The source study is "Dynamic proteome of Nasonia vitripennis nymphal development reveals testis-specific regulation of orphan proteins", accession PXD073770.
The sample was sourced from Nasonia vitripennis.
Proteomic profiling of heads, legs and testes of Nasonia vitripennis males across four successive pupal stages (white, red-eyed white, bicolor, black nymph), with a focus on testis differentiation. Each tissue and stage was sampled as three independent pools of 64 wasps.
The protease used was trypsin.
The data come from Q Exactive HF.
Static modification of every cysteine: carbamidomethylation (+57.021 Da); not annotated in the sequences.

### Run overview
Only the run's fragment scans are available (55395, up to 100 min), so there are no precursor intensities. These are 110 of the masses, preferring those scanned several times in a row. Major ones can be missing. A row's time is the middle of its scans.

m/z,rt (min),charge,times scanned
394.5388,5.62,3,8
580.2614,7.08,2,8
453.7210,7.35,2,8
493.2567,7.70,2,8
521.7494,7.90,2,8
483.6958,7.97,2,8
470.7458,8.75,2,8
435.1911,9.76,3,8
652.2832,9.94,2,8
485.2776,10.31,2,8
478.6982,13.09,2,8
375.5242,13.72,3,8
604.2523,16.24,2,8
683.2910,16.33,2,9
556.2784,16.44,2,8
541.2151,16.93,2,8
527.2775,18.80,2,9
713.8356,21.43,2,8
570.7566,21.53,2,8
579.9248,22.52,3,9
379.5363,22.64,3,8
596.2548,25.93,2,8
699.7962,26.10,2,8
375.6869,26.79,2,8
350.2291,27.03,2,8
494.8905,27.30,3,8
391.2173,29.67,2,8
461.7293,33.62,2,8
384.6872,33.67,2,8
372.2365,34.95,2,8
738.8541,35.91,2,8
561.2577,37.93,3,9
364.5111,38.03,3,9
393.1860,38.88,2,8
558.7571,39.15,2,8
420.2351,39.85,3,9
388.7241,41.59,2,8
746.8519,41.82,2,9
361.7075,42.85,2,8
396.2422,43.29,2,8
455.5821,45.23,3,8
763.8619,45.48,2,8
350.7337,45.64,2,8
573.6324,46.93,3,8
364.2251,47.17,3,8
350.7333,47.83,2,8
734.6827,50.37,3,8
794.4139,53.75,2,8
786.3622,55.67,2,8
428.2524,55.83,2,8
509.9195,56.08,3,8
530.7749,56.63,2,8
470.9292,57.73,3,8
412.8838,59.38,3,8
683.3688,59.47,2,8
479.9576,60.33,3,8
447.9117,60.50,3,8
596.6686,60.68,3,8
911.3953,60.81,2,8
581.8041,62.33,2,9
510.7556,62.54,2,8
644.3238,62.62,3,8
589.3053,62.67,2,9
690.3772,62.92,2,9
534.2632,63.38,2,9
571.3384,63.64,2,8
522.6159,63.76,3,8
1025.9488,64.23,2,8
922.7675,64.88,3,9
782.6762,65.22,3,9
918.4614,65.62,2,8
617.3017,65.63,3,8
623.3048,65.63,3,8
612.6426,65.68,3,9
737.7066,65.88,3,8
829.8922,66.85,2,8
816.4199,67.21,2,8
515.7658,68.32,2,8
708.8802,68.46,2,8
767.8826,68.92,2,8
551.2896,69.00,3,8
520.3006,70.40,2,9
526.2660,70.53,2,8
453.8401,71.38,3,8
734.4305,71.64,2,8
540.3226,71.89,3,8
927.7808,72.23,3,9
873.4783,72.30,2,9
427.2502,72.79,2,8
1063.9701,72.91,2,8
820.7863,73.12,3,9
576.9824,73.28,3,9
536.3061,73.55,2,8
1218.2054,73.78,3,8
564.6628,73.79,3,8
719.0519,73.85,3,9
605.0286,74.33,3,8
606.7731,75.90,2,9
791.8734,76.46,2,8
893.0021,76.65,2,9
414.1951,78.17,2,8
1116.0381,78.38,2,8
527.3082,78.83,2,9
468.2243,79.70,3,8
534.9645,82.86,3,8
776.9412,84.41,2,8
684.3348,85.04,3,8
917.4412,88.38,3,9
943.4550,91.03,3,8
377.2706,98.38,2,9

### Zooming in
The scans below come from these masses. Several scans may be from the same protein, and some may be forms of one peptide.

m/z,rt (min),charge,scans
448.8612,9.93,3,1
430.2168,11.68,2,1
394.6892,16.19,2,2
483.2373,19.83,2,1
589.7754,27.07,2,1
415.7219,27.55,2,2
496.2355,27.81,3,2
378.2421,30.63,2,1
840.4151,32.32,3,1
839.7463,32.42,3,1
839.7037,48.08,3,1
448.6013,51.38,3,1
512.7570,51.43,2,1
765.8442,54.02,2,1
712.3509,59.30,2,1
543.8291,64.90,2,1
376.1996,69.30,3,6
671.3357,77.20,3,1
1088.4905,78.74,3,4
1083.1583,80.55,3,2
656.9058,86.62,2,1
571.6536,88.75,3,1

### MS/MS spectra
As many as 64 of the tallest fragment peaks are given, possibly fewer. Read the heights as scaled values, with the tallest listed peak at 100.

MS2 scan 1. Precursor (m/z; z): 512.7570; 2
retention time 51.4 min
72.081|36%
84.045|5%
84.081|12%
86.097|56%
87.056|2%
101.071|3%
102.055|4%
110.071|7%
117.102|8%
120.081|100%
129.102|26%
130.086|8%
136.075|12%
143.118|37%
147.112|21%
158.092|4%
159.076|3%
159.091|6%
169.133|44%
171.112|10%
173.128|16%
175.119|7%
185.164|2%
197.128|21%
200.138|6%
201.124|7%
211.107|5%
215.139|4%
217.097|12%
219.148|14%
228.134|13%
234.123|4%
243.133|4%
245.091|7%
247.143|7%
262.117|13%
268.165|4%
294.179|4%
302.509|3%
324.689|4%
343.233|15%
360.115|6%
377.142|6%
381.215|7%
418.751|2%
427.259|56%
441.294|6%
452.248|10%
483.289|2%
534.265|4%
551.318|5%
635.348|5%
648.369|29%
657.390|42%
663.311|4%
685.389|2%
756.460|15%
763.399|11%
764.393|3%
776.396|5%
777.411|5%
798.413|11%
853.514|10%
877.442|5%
Proposed sequence: FNDPVASFK (99%)
Peak identities: 120.081 [imm. F], 72.081 [imm. V], 648.369 [y6], 129.102 [y1-H2O], 147.112 [y1], 262.117 [b2], 84.081 [imm. K-NH3], 763.399 [y7], 452.248 [y4], 130.086 [y1-NH3], 381.215 [y3], 245.091 [b2-NH3], 377.142 [b3], 360.115 [b3-NH3], 877.442 [y8], 551.318 [y5], 268.165 [internal PVA], 234.123 [a2], 324.689 [y6^2], 294.179 [y2], 87.056 [imm. N]

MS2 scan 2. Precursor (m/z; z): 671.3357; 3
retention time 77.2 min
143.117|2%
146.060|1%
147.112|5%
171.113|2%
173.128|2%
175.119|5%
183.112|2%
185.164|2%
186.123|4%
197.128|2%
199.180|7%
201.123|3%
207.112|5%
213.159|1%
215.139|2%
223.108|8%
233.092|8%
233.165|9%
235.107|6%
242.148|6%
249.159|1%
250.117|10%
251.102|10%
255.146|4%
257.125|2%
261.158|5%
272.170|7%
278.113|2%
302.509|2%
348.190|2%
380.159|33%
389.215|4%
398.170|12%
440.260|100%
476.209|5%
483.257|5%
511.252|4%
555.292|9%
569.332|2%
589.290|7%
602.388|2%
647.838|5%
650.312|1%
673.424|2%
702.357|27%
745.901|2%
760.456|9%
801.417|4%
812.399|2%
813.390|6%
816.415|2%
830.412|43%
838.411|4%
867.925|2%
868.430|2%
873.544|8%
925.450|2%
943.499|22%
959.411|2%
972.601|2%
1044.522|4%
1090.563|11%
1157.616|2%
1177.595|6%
Proposed sequence: NYDEPVHIDINILGEDR (85%)
Peak identities: 250.117 [a2], 589.290 [y5], 175.119 [y1], 476.209 [y4], 647.838 [y11^2], 1044.522 [y9], 801.417 [y14-H2O^2], 1157.616 [y10], 816.415 [y7], 868.430 [y15^2 13C], 745.901 [y13^2], 278.113 [b2], 867.925 [y15^2]

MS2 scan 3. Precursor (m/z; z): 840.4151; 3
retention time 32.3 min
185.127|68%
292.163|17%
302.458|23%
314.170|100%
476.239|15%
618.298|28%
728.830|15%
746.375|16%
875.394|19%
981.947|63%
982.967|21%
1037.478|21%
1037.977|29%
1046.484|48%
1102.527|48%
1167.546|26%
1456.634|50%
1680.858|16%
Proposed sequence: LAELQSQYKPNNEQQQAAAEEK at M+2 (85%)
Peak identities: 314.170 [b3], 185.127 [b2], 981.947 [y17^2], 1456.634 [y13], 1102.527 [y19^2], 1037.977 [y18-NH3^2 13C], 618.298 [y6], 1037.478 [y18-NH3^2], 292.163 [internal YK], 746.375 [y7], 728.830 [y13^2], 476.239 [y4]

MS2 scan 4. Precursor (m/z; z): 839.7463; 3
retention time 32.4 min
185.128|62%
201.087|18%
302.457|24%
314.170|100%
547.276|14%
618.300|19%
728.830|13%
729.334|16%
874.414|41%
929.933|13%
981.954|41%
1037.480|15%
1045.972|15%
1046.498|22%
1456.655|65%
Proposed sequence: LAELQSQYKPNNEQQQAAAEEK (90%)
Peak identities: 314.170 [b3], 1456.655 [y13], 185.128 [b2], 981.954 [y17^2], 874.414 [y8], 618.300 [y6], 201.087 [internal AE], 729.334 [y7-NH3], 1045.972 [y18^2], 1037.480 [y18-NH3^2], 547.276 [y5], 728.830 [y13^2], 929.933 [y16-NH3^2]

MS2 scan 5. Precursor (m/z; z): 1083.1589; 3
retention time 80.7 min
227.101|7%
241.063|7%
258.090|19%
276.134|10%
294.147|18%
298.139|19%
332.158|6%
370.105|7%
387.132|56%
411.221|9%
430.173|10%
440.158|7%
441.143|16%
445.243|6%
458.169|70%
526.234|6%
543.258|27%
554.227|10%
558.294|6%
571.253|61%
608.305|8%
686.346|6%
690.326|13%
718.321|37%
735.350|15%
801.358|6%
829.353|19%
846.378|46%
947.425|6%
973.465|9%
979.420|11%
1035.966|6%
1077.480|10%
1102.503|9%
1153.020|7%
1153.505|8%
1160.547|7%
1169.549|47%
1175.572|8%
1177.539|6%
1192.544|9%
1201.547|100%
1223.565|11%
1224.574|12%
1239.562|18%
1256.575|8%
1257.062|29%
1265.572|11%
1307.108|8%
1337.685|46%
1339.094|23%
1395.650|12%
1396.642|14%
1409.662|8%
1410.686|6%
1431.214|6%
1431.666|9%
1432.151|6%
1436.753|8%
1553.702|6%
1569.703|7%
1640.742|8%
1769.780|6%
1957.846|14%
Proposed sequence: CPEALFQPSFLGMEACGIHETTYNSIM[+15.9949]K (99%)
Peak identities: 1201.547 [y21^2], 458.169 [b4], 571.253 [b5], 387.132 [b3], 1169.549 [y21-CH4SO^2], 846.378 [b7], 718.321 [b6], 1257.062 [y22-NH3^2], 543.258 [a5], 1339.094 [y23^2], 829.353 [b7-NH3], 258.090 [b2], 298.139 [internal PEA], 294.147 [y2], 1239.562 [y10], 1957.846 [y17], 690.326 [a6], 1395.650 [y24^2], 1265.572 [y22^2], 979.420 [y17^2], 1077.480 [precursor-NH3^3], 430.173 [a4], 276.134 [internal FQ], 411.221 [internal PEAL], 1192.544 [y21-H2O^2], 973.465 [y8], 1102.503 [y9], 1175.572 [y10-CH4SO], 1256.575 [y22-H2O^2], 1307.108 [y23-CH4SO^2], 1640.742 [y14], 1409.662 [y12], 608.305 [y5], 227.101 [internal PE], 1569.703 [y13], 1153.020 [y20^2], 440.158 [b4-H2O], 1769.780 [y15], 1035.966 [y18^2], 332.158 [internal PSF], 686.346 [internal PEALFQ], 558.294 [internal PEALF], 947.425 [y17-CH4SO^2], 1177.539 [b10], 445.243 [internal PSFL]

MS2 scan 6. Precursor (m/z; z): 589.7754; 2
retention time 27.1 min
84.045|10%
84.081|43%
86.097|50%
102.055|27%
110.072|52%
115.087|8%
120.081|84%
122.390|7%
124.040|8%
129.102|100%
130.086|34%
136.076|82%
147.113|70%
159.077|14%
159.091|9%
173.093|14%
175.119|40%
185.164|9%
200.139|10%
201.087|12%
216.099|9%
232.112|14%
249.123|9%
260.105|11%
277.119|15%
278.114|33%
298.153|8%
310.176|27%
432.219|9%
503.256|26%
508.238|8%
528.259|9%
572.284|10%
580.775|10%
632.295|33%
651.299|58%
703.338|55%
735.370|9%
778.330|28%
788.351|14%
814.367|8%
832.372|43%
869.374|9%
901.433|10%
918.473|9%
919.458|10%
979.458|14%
Proposed sequence: YNLHPDEYK (99%)
Peak identities: 129.102 [y1-H2O], 136.076 [imm. Y], 147.113 [y1], 651.299 [y5], 110.072 [imm. H], 86.097 [imm. L/I], 84.081 [imm. K-NH3], 130.086 [y1-NH3], 278.114 [b2], 102.055 [imm. E], 310.176 [y2], 788.351 [y6], 260.105 [b2-H2O], 84.045 [imm. E-H2O], 580.775 [precursor-H2O^2], 901.433 [y7], 869.374 [b7], 528.259 [b4], 508.238 [y8^2]
Likely also present: EAFEAEAQER (2+, m/z 590.27): 175.119 [y1], 201.087 [b2], 432.219 [y3], 503.256 [y4], 632.295 [y5], 703.338 [y6]

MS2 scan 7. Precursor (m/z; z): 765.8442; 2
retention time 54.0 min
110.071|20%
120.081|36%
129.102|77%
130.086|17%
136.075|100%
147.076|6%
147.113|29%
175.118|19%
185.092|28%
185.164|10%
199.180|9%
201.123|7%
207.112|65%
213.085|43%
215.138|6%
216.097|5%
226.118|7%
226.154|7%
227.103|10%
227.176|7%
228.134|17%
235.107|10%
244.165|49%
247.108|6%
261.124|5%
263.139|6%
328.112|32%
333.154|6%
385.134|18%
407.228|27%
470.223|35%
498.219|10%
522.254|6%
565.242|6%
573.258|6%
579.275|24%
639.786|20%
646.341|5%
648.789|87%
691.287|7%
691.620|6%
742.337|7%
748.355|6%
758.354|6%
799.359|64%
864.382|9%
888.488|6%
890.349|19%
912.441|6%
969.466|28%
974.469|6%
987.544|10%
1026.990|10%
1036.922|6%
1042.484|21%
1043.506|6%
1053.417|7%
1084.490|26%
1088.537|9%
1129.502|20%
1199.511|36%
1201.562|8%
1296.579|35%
Proposed sequence: AYPDDGLGYGDYPK (99%)
Peak identities: 136.075 [imm. Y], 648.789 [y12^2], 129.102 [y1-H2O], 207.112 [a2], 799.359 [y7], 244.165 [y2], 213.085 [internal PD], 1199.511 [y11], 1296.579 [y12], 328.112 [internal PDD], 147.113 [y1], 185.092 [internal PD-CO], 969.466 [y9], 407.228 [y3], 1084.490 [y10], 579.275 [y5], 639.786 [y12-H2O^2], 385.134 [internal PDDG], 130.086 [y1-NH3], 228.134 [internal GLG], 498.219 [internal PDDGL], 235.107 [b2], 742.337 [y6], 226.154 [y2-H2O], 912.441 [y8], 522.254 [y4], 261.124 [internal YP]

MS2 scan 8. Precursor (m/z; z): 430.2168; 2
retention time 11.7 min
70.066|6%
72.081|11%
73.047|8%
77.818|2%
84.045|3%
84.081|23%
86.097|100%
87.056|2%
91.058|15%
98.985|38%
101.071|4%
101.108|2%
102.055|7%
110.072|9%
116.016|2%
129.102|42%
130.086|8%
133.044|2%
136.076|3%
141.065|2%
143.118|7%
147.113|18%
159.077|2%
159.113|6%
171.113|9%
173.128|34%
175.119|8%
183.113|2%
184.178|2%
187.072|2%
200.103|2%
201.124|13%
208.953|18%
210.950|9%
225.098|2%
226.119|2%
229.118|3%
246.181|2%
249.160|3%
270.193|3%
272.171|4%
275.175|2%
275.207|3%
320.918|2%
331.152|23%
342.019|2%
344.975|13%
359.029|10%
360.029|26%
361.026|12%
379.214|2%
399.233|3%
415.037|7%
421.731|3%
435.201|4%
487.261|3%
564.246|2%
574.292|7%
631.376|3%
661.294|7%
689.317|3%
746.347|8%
Proposed sequence: LGDSNTPR (99%)
Peak identities: 86.097 [imm. L/I], 171.113 [b2], 175.119 [y1], 746.347 [y7], 574.292 [y5], 143.118 [a2], 70.066 [imm. P], 272.171 [y2], 689.317 [y6], 487.261 [y4], 87.056 [imm. N]

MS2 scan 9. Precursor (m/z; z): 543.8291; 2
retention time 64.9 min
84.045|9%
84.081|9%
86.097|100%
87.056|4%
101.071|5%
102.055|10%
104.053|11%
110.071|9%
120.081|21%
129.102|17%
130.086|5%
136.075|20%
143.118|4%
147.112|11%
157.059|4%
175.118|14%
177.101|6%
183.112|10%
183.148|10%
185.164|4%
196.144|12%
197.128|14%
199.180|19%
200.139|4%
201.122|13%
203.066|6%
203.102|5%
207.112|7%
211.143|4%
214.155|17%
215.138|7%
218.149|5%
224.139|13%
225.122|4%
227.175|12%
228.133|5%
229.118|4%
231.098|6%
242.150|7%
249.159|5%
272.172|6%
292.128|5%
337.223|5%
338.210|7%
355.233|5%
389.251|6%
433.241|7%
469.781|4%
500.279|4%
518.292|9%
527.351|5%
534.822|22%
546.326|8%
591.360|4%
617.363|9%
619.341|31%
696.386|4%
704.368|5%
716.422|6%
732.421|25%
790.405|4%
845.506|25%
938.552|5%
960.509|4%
Proposed sequence: QLLLTEITR (99%)
Peak identities: 86.097 [imm. L/I], 619.341 [y5], 845.506 [y7], 732.421 [y6], 534.822 [precursor-H2O^2], 199.180 [internal LL-CO], 214.155 [a2], 175.118 [y1], 197.128 [internal LT-H2O], 224.139 [b2-H2O], 227.175 [internal LL], 102.055 [imm. E], 84.045 [imm. E-H2O], 518.292 [y4], 242.150 [b2], 338.210 [b3-NH3], 215.138 [internal LT], 389.251 [y3], 231.098 [internal TE], 355.233 [b3], 101.071 [a1], 203.102 [internal TE-CO], 337.223 [b3-H2O], 500.279 [y4-H2O], 225.122 [b2-NH3]

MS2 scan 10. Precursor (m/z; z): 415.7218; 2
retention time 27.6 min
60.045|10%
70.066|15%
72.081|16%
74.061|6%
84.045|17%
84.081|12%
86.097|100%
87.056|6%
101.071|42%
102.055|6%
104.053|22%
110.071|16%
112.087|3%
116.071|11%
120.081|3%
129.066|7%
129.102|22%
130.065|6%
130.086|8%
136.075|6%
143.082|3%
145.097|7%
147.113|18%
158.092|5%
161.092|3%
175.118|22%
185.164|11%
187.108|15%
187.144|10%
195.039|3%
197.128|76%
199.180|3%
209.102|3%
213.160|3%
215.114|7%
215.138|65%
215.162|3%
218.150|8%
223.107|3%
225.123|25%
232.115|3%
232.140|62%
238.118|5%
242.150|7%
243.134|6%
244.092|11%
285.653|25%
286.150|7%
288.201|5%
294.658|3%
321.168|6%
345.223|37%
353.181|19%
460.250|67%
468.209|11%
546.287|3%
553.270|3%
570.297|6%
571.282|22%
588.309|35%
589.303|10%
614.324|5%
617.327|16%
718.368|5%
Proposed sequence: ELQDLGR (99%)
Peak identities: 86.097 [imm. L/I], 460.250 [y4], 215.138 [a2], 232.140 [y2], 101.071 [imm. Q], 345.223 [y3], 588.309 [y5], 285.653 [y5-H2O^2], 225.123 [b2-H2O], 175.118 [y1], 571.282 [y5-NH3], 353.181 [b3-H2O], 84.045 [imm. E-H2O], 468.209 [b4-H2O], 244.092 [internal QD], 242.150 [internal LQ], 215.114 [y2-NH3], 243.134 [b2], 102.055 [a1], 570.297 [y5-H2O], 158.092 [y1-NH3], 294.658 [y5^2], 112.087 [imm. R-NH3]

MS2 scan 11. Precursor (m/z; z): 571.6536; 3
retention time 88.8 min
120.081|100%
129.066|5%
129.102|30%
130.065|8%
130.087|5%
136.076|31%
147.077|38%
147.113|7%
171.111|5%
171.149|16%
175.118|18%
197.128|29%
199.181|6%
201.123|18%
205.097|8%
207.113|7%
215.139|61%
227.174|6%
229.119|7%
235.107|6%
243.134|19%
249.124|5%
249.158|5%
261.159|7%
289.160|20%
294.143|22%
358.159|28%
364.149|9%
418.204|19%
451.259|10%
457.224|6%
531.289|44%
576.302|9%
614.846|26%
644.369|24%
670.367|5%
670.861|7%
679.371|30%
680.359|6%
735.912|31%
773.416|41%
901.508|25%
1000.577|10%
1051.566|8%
Proposed sequence: EILEDIVKEIIENR (99%)
Peak identities: 215.139 [a2], 531.289 [y4], 773.416 [y6], 735.912 [y12^2], 679.371 [y11^2], 358.159 [internal LED], 614.846 [y10^2], 901.508 [y7], 644.369 [y5], 289.160 [y2], 243.134 [b2], 418.204 [y3], 175.118 [y1], 201.123 [internal DI-CO], 1000.577 [y8], 451.259 [y7^2], 1051.566 [b9-H2O], 229.119 [internal DI], 670.861 [y11-NH3^2], 199.181 [internal IL-CO], 227.174 [internal IL], 670.367 [y11-H2O^2]

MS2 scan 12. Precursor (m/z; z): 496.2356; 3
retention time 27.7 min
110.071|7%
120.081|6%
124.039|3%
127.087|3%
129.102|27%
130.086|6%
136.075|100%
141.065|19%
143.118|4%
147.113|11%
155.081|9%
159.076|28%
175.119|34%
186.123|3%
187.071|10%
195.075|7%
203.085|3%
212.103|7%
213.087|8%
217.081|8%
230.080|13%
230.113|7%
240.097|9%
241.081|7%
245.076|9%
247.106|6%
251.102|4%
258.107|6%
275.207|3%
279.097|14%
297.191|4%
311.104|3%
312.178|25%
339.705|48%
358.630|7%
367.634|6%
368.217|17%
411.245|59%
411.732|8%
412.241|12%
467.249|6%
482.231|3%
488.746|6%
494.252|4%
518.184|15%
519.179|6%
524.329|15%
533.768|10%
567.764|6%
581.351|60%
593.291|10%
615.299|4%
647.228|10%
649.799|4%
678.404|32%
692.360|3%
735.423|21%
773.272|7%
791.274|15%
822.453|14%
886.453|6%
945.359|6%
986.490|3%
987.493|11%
Proposed sequence: QEYDESGPGIVHR (99%)
Peak identities: 136.075 [imm. Y], 581.351 [y5], 411.245 [y3], 339.705 [y6^2], 175.119 [y1], 678.404 [y6], 312.178 [y2], 735.423 [y7], 368.217 [y7^2], 524.329 [y4], 518.184 [b4-H2O], 279.097 [internal YD], 822.453 [y8], 647.228 [b5-H2O], 533.768 [y10^2], 245.076 [internal DE], 240.097 [b2-H2O], 155.081 [internal GP], 217.081 [internal ES], 411.732 [y8^2], 241.081 [b2-NH3], 110.071 [imm. H], 212.103 [internal GPG], 230.113 [a2], 467.249 [y9-H2O^2], 945.359 [b9-H2O], 258.107 [b2], 251.102 [internal YD-CO], 615.299 [y11^2], 127.087 [internal GP-CO]

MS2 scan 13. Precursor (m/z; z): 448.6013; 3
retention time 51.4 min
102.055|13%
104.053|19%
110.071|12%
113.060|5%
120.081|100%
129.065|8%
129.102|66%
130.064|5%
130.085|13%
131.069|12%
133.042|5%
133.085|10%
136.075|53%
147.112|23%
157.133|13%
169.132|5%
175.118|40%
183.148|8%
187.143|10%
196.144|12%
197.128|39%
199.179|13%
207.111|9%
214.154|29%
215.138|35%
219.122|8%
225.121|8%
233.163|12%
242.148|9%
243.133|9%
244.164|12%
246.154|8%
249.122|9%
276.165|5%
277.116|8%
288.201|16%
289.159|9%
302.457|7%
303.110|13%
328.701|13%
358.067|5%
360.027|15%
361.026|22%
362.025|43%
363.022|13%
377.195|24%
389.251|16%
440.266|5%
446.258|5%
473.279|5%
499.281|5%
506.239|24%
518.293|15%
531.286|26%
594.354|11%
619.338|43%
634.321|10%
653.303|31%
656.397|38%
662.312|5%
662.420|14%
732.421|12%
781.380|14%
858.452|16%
Against scan 9, the neutral mass is about 257.14 Da heavier. The peaks in common include scan 9's y1, y3, y4, y5 and y6. Moved by the same mass: that scan's b2 to 499.281 (b4 here).
Proposed sequence: EKQLLLTEITR (90%)
Peak identities: 619.338 [y5], 175.118 [y1], 389.251 [y3], 518.293 [y4], 102.055 [a1], 732.421 [y6], 594.354 [b5-H2O], 499.281 [b4], 276.165 [y2]

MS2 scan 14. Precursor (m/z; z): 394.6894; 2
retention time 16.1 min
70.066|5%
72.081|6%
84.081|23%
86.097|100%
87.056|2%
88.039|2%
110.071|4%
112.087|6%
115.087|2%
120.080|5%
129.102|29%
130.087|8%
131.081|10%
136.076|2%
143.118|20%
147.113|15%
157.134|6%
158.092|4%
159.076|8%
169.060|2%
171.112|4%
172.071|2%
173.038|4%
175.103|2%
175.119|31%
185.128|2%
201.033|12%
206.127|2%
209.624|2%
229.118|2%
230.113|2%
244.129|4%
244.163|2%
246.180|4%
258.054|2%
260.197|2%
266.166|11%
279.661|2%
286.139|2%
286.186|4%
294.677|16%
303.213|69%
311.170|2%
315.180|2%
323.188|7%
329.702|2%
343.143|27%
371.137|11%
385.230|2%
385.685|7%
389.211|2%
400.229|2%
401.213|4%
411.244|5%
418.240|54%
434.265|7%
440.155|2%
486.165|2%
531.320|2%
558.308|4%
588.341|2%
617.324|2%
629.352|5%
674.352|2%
Proposed sequence: unidentified

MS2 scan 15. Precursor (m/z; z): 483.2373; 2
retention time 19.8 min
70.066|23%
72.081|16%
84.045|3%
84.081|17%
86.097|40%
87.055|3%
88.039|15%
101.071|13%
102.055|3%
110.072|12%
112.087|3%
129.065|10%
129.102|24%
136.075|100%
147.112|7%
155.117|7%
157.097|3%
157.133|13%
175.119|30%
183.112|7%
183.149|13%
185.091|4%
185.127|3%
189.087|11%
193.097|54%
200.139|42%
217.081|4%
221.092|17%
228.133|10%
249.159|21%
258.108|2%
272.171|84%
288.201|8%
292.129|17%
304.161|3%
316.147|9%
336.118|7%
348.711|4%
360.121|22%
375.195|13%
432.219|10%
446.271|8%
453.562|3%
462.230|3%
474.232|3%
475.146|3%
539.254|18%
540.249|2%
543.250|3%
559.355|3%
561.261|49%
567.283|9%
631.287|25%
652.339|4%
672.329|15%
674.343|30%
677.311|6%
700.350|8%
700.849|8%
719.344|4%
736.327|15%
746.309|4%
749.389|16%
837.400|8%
Proposed sequence: GAYIEQER (99%)
Peak identities: 136.075 [imm. Y], 561.261 [y4], 86.097 [imm. L/I], 674.343 [y5], 175.119 [y1], 292.129 [b3], 101.071 [a2], 432.219 [y3], 129.065 [b2], 837.400 [y6], 102.055 [imm. E], 543.250 [y4-H2O], 112.087 [imm. R-NH3], 84.045 [imm. E-H2O], 304.161 [y2], 474.232 [precursor-H2O^2]

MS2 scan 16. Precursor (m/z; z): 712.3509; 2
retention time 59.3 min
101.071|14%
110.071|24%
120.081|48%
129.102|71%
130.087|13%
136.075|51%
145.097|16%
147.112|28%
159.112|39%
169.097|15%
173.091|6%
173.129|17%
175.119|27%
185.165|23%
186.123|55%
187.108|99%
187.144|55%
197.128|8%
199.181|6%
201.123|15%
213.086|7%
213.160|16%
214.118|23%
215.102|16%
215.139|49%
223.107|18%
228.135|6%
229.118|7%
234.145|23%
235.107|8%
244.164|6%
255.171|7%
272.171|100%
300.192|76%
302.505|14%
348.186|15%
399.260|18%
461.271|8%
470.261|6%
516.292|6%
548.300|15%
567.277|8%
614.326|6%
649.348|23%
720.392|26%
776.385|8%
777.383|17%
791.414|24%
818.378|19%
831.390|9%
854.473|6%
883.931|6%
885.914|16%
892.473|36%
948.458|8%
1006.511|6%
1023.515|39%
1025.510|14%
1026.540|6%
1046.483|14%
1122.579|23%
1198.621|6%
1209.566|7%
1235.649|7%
Proposed sequence: TLVDM[+15.9949]AYNLDPR (90%)
Peak identities: 272.171 [y2], 187.144 [a2], 136.075 [imm. Y], 215.139 [b2], 175.119 [y1], 777.383 [y6], 197.128 [b2-H2O], 1209.566 [y10], 614.326 [y5]
Likely also present: SVLVMTAATSLNSK (2+, m/z 711.39): 147.112 [y1], 187.108 [b2], 234.145 [y2], 300.192 [b3], 348.186 [y3], 399.260 [b4], 461.271 [y4], 548.300 [y5], 649.348 [y6], 720.392 [y7], 892.473 [y9], 1023.515 [y10], 1122.579 [y11]

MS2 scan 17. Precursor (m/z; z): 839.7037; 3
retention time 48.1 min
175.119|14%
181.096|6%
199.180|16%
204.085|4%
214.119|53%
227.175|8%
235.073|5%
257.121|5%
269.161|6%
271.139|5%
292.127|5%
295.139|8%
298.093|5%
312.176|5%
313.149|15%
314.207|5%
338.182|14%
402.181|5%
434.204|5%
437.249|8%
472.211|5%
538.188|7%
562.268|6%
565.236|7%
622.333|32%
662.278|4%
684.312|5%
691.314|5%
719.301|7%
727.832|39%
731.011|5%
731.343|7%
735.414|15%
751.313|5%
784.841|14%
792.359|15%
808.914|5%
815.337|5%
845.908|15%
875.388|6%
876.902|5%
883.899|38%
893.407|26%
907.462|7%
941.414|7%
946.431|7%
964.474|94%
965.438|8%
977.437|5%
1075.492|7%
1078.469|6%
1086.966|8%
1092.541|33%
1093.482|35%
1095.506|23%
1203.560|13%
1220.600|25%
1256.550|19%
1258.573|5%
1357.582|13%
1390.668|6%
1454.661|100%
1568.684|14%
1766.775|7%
Proposed sequence: AAAMGYADPTNPTYEATTESYHR (99%)
Peak identities: 1454.661 [y12], 214.119 [b3], 727.832 [y12^2], 883.899 [y15^2], 1093.482 [y9], 893.407 [y7], 1256.550 [y10], 792.359 [y6], 313.149 [internal PTN], 175.119 [y1], 784.841 [y13^2], 1568.684 [y13], 1357.582 [y11], 295.139 [internal PTN-H2O], 1086.966 [y19^2], 1075.492 [y9-H2O], 941.414 [y16^2], 1766.775 [y15], 946.431 [y8-H2O], 565.236 [b6], 875.388 [y7-H2O], 562.268 [y4], 1078.469 [y19-NH3^2], 312.176 [y2], 691.314 [y5], 402.181 [b5], 292.127 [internal GYA], 751.313 [b8]

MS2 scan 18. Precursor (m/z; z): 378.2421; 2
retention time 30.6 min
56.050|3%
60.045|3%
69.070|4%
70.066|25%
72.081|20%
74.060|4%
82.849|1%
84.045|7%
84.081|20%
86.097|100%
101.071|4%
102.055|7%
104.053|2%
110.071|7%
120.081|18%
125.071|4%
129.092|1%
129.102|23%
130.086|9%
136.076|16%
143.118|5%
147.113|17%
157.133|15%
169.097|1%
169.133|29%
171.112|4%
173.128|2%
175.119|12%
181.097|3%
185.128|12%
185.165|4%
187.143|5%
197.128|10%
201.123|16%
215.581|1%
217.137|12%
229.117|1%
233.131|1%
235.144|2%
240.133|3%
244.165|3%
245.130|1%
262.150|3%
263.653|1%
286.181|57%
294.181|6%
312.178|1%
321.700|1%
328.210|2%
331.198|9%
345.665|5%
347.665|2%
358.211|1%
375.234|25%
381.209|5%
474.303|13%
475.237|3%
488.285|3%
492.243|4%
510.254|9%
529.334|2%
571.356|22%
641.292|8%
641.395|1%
Proposed sequence: IAPVLSR (99%)
Peak identities: 86.097 [imm. L/I], 286.181 [y5^2], 169.133 [internal PV-CO], 70.066 [imm. P], 375.234 [y3], 571.356 [y5], 72.081 [imm. V], 201.123 [internal LS], 157.133 [a2], 474.303 [y4], 185.128 [b2], 175.119 [y1], 197.128 [internal PV], 262.150 [y2], 60.045 [imm. S], 173.128 [internal LS-CO], 169.097 [internal AP], 358.211 [y3-NH3], 321.700 [y6^2]

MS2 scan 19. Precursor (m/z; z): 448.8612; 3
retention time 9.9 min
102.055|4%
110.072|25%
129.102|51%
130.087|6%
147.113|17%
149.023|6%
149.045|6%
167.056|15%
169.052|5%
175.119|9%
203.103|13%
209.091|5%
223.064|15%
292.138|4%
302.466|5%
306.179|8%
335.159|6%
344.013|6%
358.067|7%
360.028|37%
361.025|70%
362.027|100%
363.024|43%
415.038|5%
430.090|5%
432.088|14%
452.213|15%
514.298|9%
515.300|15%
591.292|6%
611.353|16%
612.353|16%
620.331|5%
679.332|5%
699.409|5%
Proposed sequence: unknown

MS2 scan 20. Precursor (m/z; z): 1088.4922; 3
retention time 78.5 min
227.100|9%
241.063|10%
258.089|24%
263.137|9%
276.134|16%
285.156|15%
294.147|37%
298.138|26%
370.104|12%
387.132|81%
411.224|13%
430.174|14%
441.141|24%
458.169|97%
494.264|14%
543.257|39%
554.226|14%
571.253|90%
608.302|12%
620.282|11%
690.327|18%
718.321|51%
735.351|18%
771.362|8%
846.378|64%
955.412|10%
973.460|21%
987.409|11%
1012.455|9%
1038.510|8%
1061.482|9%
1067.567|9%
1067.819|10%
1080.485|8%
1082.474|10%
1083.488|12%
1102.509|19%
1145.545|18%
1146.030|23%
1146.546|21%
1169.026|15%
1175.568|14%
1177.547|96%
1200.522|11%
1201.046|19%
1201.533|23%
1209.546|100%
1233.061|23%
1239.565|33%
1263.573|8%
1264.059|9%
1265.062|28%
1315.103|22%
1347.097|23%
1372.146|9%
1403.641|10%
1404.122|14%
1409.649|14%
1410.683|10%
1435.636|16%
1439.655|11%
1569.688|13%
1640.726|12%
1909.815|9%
Against scan 5, the neutral mass is about 16.00 Da heavier. The peaks in common include scan 5's y2, y5, y8, y9, y10, y12, y13 and y14. Moved by the same mass, divided by the ion's charge: that scan's y17^2 to 987.409, y21^2 to 1209.546, y23^2 to 1347.097, y24^2 to 1403.641.
Proposed sequence: CPEALFQPSFLGM[+15.9949]EACGIHETTYNSIM[+15.9949]K (99%)
Peak identities: 1209.546 [y21^2], 458.169 [b4], 1177.547 [b10], 571.253 [b5], 387.132 [b3], 846.378 [b7], 718.321 [b6], 543.257 [a5], 294.147 [y2], 1239.565 [y10], 1265.062 [y22-NH3^2], 298.138 [internal PEA], 258.089 [b2], 1347.097 [y23^2], 1315.103 [y23-CH4SO^2], 973.460 [y8], 1102.509 [y9], 1201.046 [y21-NH3^2], 690.327 [a6], 276.134 [y2-H2O], 1175.568 [y10-CH4SO], 430.174 [a4], 494.264 [y4], 1409.649 [y12], 411.224 [internal PEAL], 1569.688 [y13], 608.302 [y5], 1640.726 [y14], 987.409 [y17^2], 620.282 [y10^2], 1200.522 [y21-H2O^2], 1403.641 [y24^2], 1082.474 [precursor-H2O^3], 227.100 [internal PE], 1012.455 [b9-H2O], 771.362 [y6], 1038.510 [y9-CH4SO]

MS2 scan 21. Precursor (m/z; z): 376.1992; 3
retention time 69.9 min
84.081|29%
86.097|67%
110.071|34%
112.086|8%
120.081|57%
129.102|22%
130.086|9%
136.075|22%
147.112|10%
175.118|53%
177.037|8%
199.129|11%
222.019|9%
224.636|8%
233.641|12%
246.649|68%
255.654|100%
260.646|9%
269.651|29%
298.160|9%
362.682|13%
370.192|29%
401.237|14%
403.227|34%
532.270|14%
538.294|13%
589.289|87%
Proposed sequence: no peptide assigned

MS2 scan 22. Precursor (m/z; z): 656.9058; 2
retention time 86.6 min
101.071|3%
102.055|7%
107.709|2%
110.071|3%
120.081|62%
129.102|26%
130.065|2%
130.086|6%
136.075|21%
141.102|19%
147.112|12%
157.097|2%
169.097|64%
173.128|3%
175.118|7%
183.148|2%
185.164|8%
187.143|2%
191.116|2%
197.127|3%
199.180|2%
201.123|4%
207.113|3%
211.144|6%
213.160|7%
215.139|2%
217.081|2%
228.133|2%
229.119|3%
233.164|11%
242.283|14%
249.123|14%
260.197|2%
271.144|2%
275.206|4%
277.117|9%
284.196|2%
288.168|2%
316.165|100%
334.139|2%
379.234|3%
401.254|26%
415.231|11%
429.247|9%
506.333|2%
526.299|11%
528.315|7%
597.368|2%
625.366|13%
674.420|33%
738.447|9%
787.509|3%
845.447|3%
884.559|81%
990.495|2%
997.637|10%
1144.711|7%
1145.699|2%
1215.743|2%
Proposed sequence: PAFIPLPAFVLK (99%)
Peak identities: 316.165 [b3], 884.559 [y8], 169.097 [b2], 120.081 [imm. F], 674.420 [y6], 129.102 [y1-H2O], 401.254 [a4], 141.102 [a2], 625.366 [internal PLPAFV], 147.112 [y1], 526.299 [b5], 415.231 [internal PAFV], 997.637 [y9], 429.247 [b4], 185.164 [internal VL-CO], 1144.711 [y10], 528.315 [internal PAFVL], 213.160 [internal VL], 211.144 [internal IP], 130.086 [y1-NH3], 787.509 [y7], 379.234 [internal PLPA], 1215.743 [y11], 183.148 [internal IP-CO], 506.333 [y4], 288.168 [a3], 260.197 [y2]

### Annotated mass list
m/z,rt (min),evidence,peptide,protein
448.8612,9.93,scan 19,unlabelled,-
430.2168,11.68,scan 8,LGDSNTPR,DnaJ homolog subfamily C member 2 (A0A7M7LLS8)
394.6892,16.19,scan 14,unlabelled,-
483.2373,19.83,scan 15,GAYIEQER,Proline dehydrogenase (A0A7M7QMS9)
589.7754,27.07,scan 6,YNLHPDEYK,"NADH dehydrogenase [ubiquinone] 1 beta subcomplex subunit 8, mitochondrial (A0A7M6UDB8)"
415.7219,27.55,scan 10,ELQDLGR,E2 ubiquitin-conjugating enzyme (A0A7M7LJL3)
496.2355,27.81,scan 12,QEYDESGPGIVHR,Actin (A0A7M7LIZ1)
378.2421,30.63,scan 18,IAPVLSR,Proline dehydrogenase (A0A7M7QMS9)
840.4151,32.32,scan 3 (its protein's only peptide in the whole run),LAELQSQYKPNNEQQQAAAEEK at M+2,Programmed cell death protein 5 (A0A7M7G7H1) (rests on one peptide)
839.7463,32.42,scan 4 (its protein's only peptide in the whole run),LAELQSQYKPNNEQQQAAAEEK,Programmed cell death protein 5 (A0A7M7G7H1) (rests on one peptide)
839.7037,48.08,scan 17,AAAMGYADPTNPTYEATTESYHR,Proline dehydrogenase (A0A7M7QMS9)
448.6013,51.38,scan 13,EKQLLLTEITR,Proline dehydrogenase (A0A7M7QMS9)
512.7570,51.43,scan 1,FNDPVASFK,Proline dehydrogenase (A0A7M7QMS9)
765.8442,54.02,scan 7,AYPDDGLGYGDYPK,"NADH dehydrogenase [ubiquinone] 1 beta subcomplex subunit 8, mitochondrial (A0A7M6UDB8)"
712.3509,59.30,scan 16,TLVDM[+15.9949]AYNLDPR,DnaJ homolog subfamily C member 2 (A0A7M7LLS8)
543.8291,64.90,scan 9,QLLLTEITR,Proline dehydrogenase (A0A7M7QMS9)
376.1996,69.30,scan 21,unlabelled,-
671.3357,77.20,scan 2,NYDEPVHIDINILGEDR,"NADH dehydrogenase [ubiquinone] 1 beta subcomplex subunit 8, mitochondrial (A0A7M6UDB8)"
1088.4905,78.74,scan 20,CPEALFQPSFLGM[+15.9949]EACGIHETTYNSIM[+15.9949]K,a variant or close relative of Actin (A0A7M7LIZ1)
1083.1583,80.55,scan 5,CPEALFQPSFLGMEACGIHETTYNSIM[+15.9949]K,a variant or close relative of Actin (A0A7M7LIZ1)
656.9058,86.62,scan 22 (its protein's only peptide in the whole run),PAFIPLPAFVLK,Epimerase family protein SDR39U1 (A0A7M7QEL4) (rests on one peptide)
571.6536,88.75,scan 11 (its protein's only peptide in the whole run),EILEDIVKEIIENR,Radial spoke head protein 3 homolog (A0A7M7IUB8) (rests on one peptide)

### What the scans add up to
- Scans 1, 9, 13, 15, 17 and 18: 6 peptides of Proline dehydrogenase (A0A7M7QMS9). These scans cover residues 57-65, 128-134, 442-449, 452-474 and 583-593 of its 611 residues.
- Scans 2, 6 and 7: 3 peptides of NADH dehydrogenase [ubiquinone] 1 beta subcomplex subunit 8, mitochondrial (A0A7M6UDB8). These scans cover residues 53-75 and 98-114 of its 174 residues.
- Scans 5, 12 and 20: 2 peptides of Actin (100116889, A0A7M7LIZ1) or of its close relatives.
- Scans 8 and 16: 2 peptides of DnaJ homolog subfamily C member 2 (A0A7M7LLS8). These scans cover residues 200-207 and 267-278 of its 629 residues.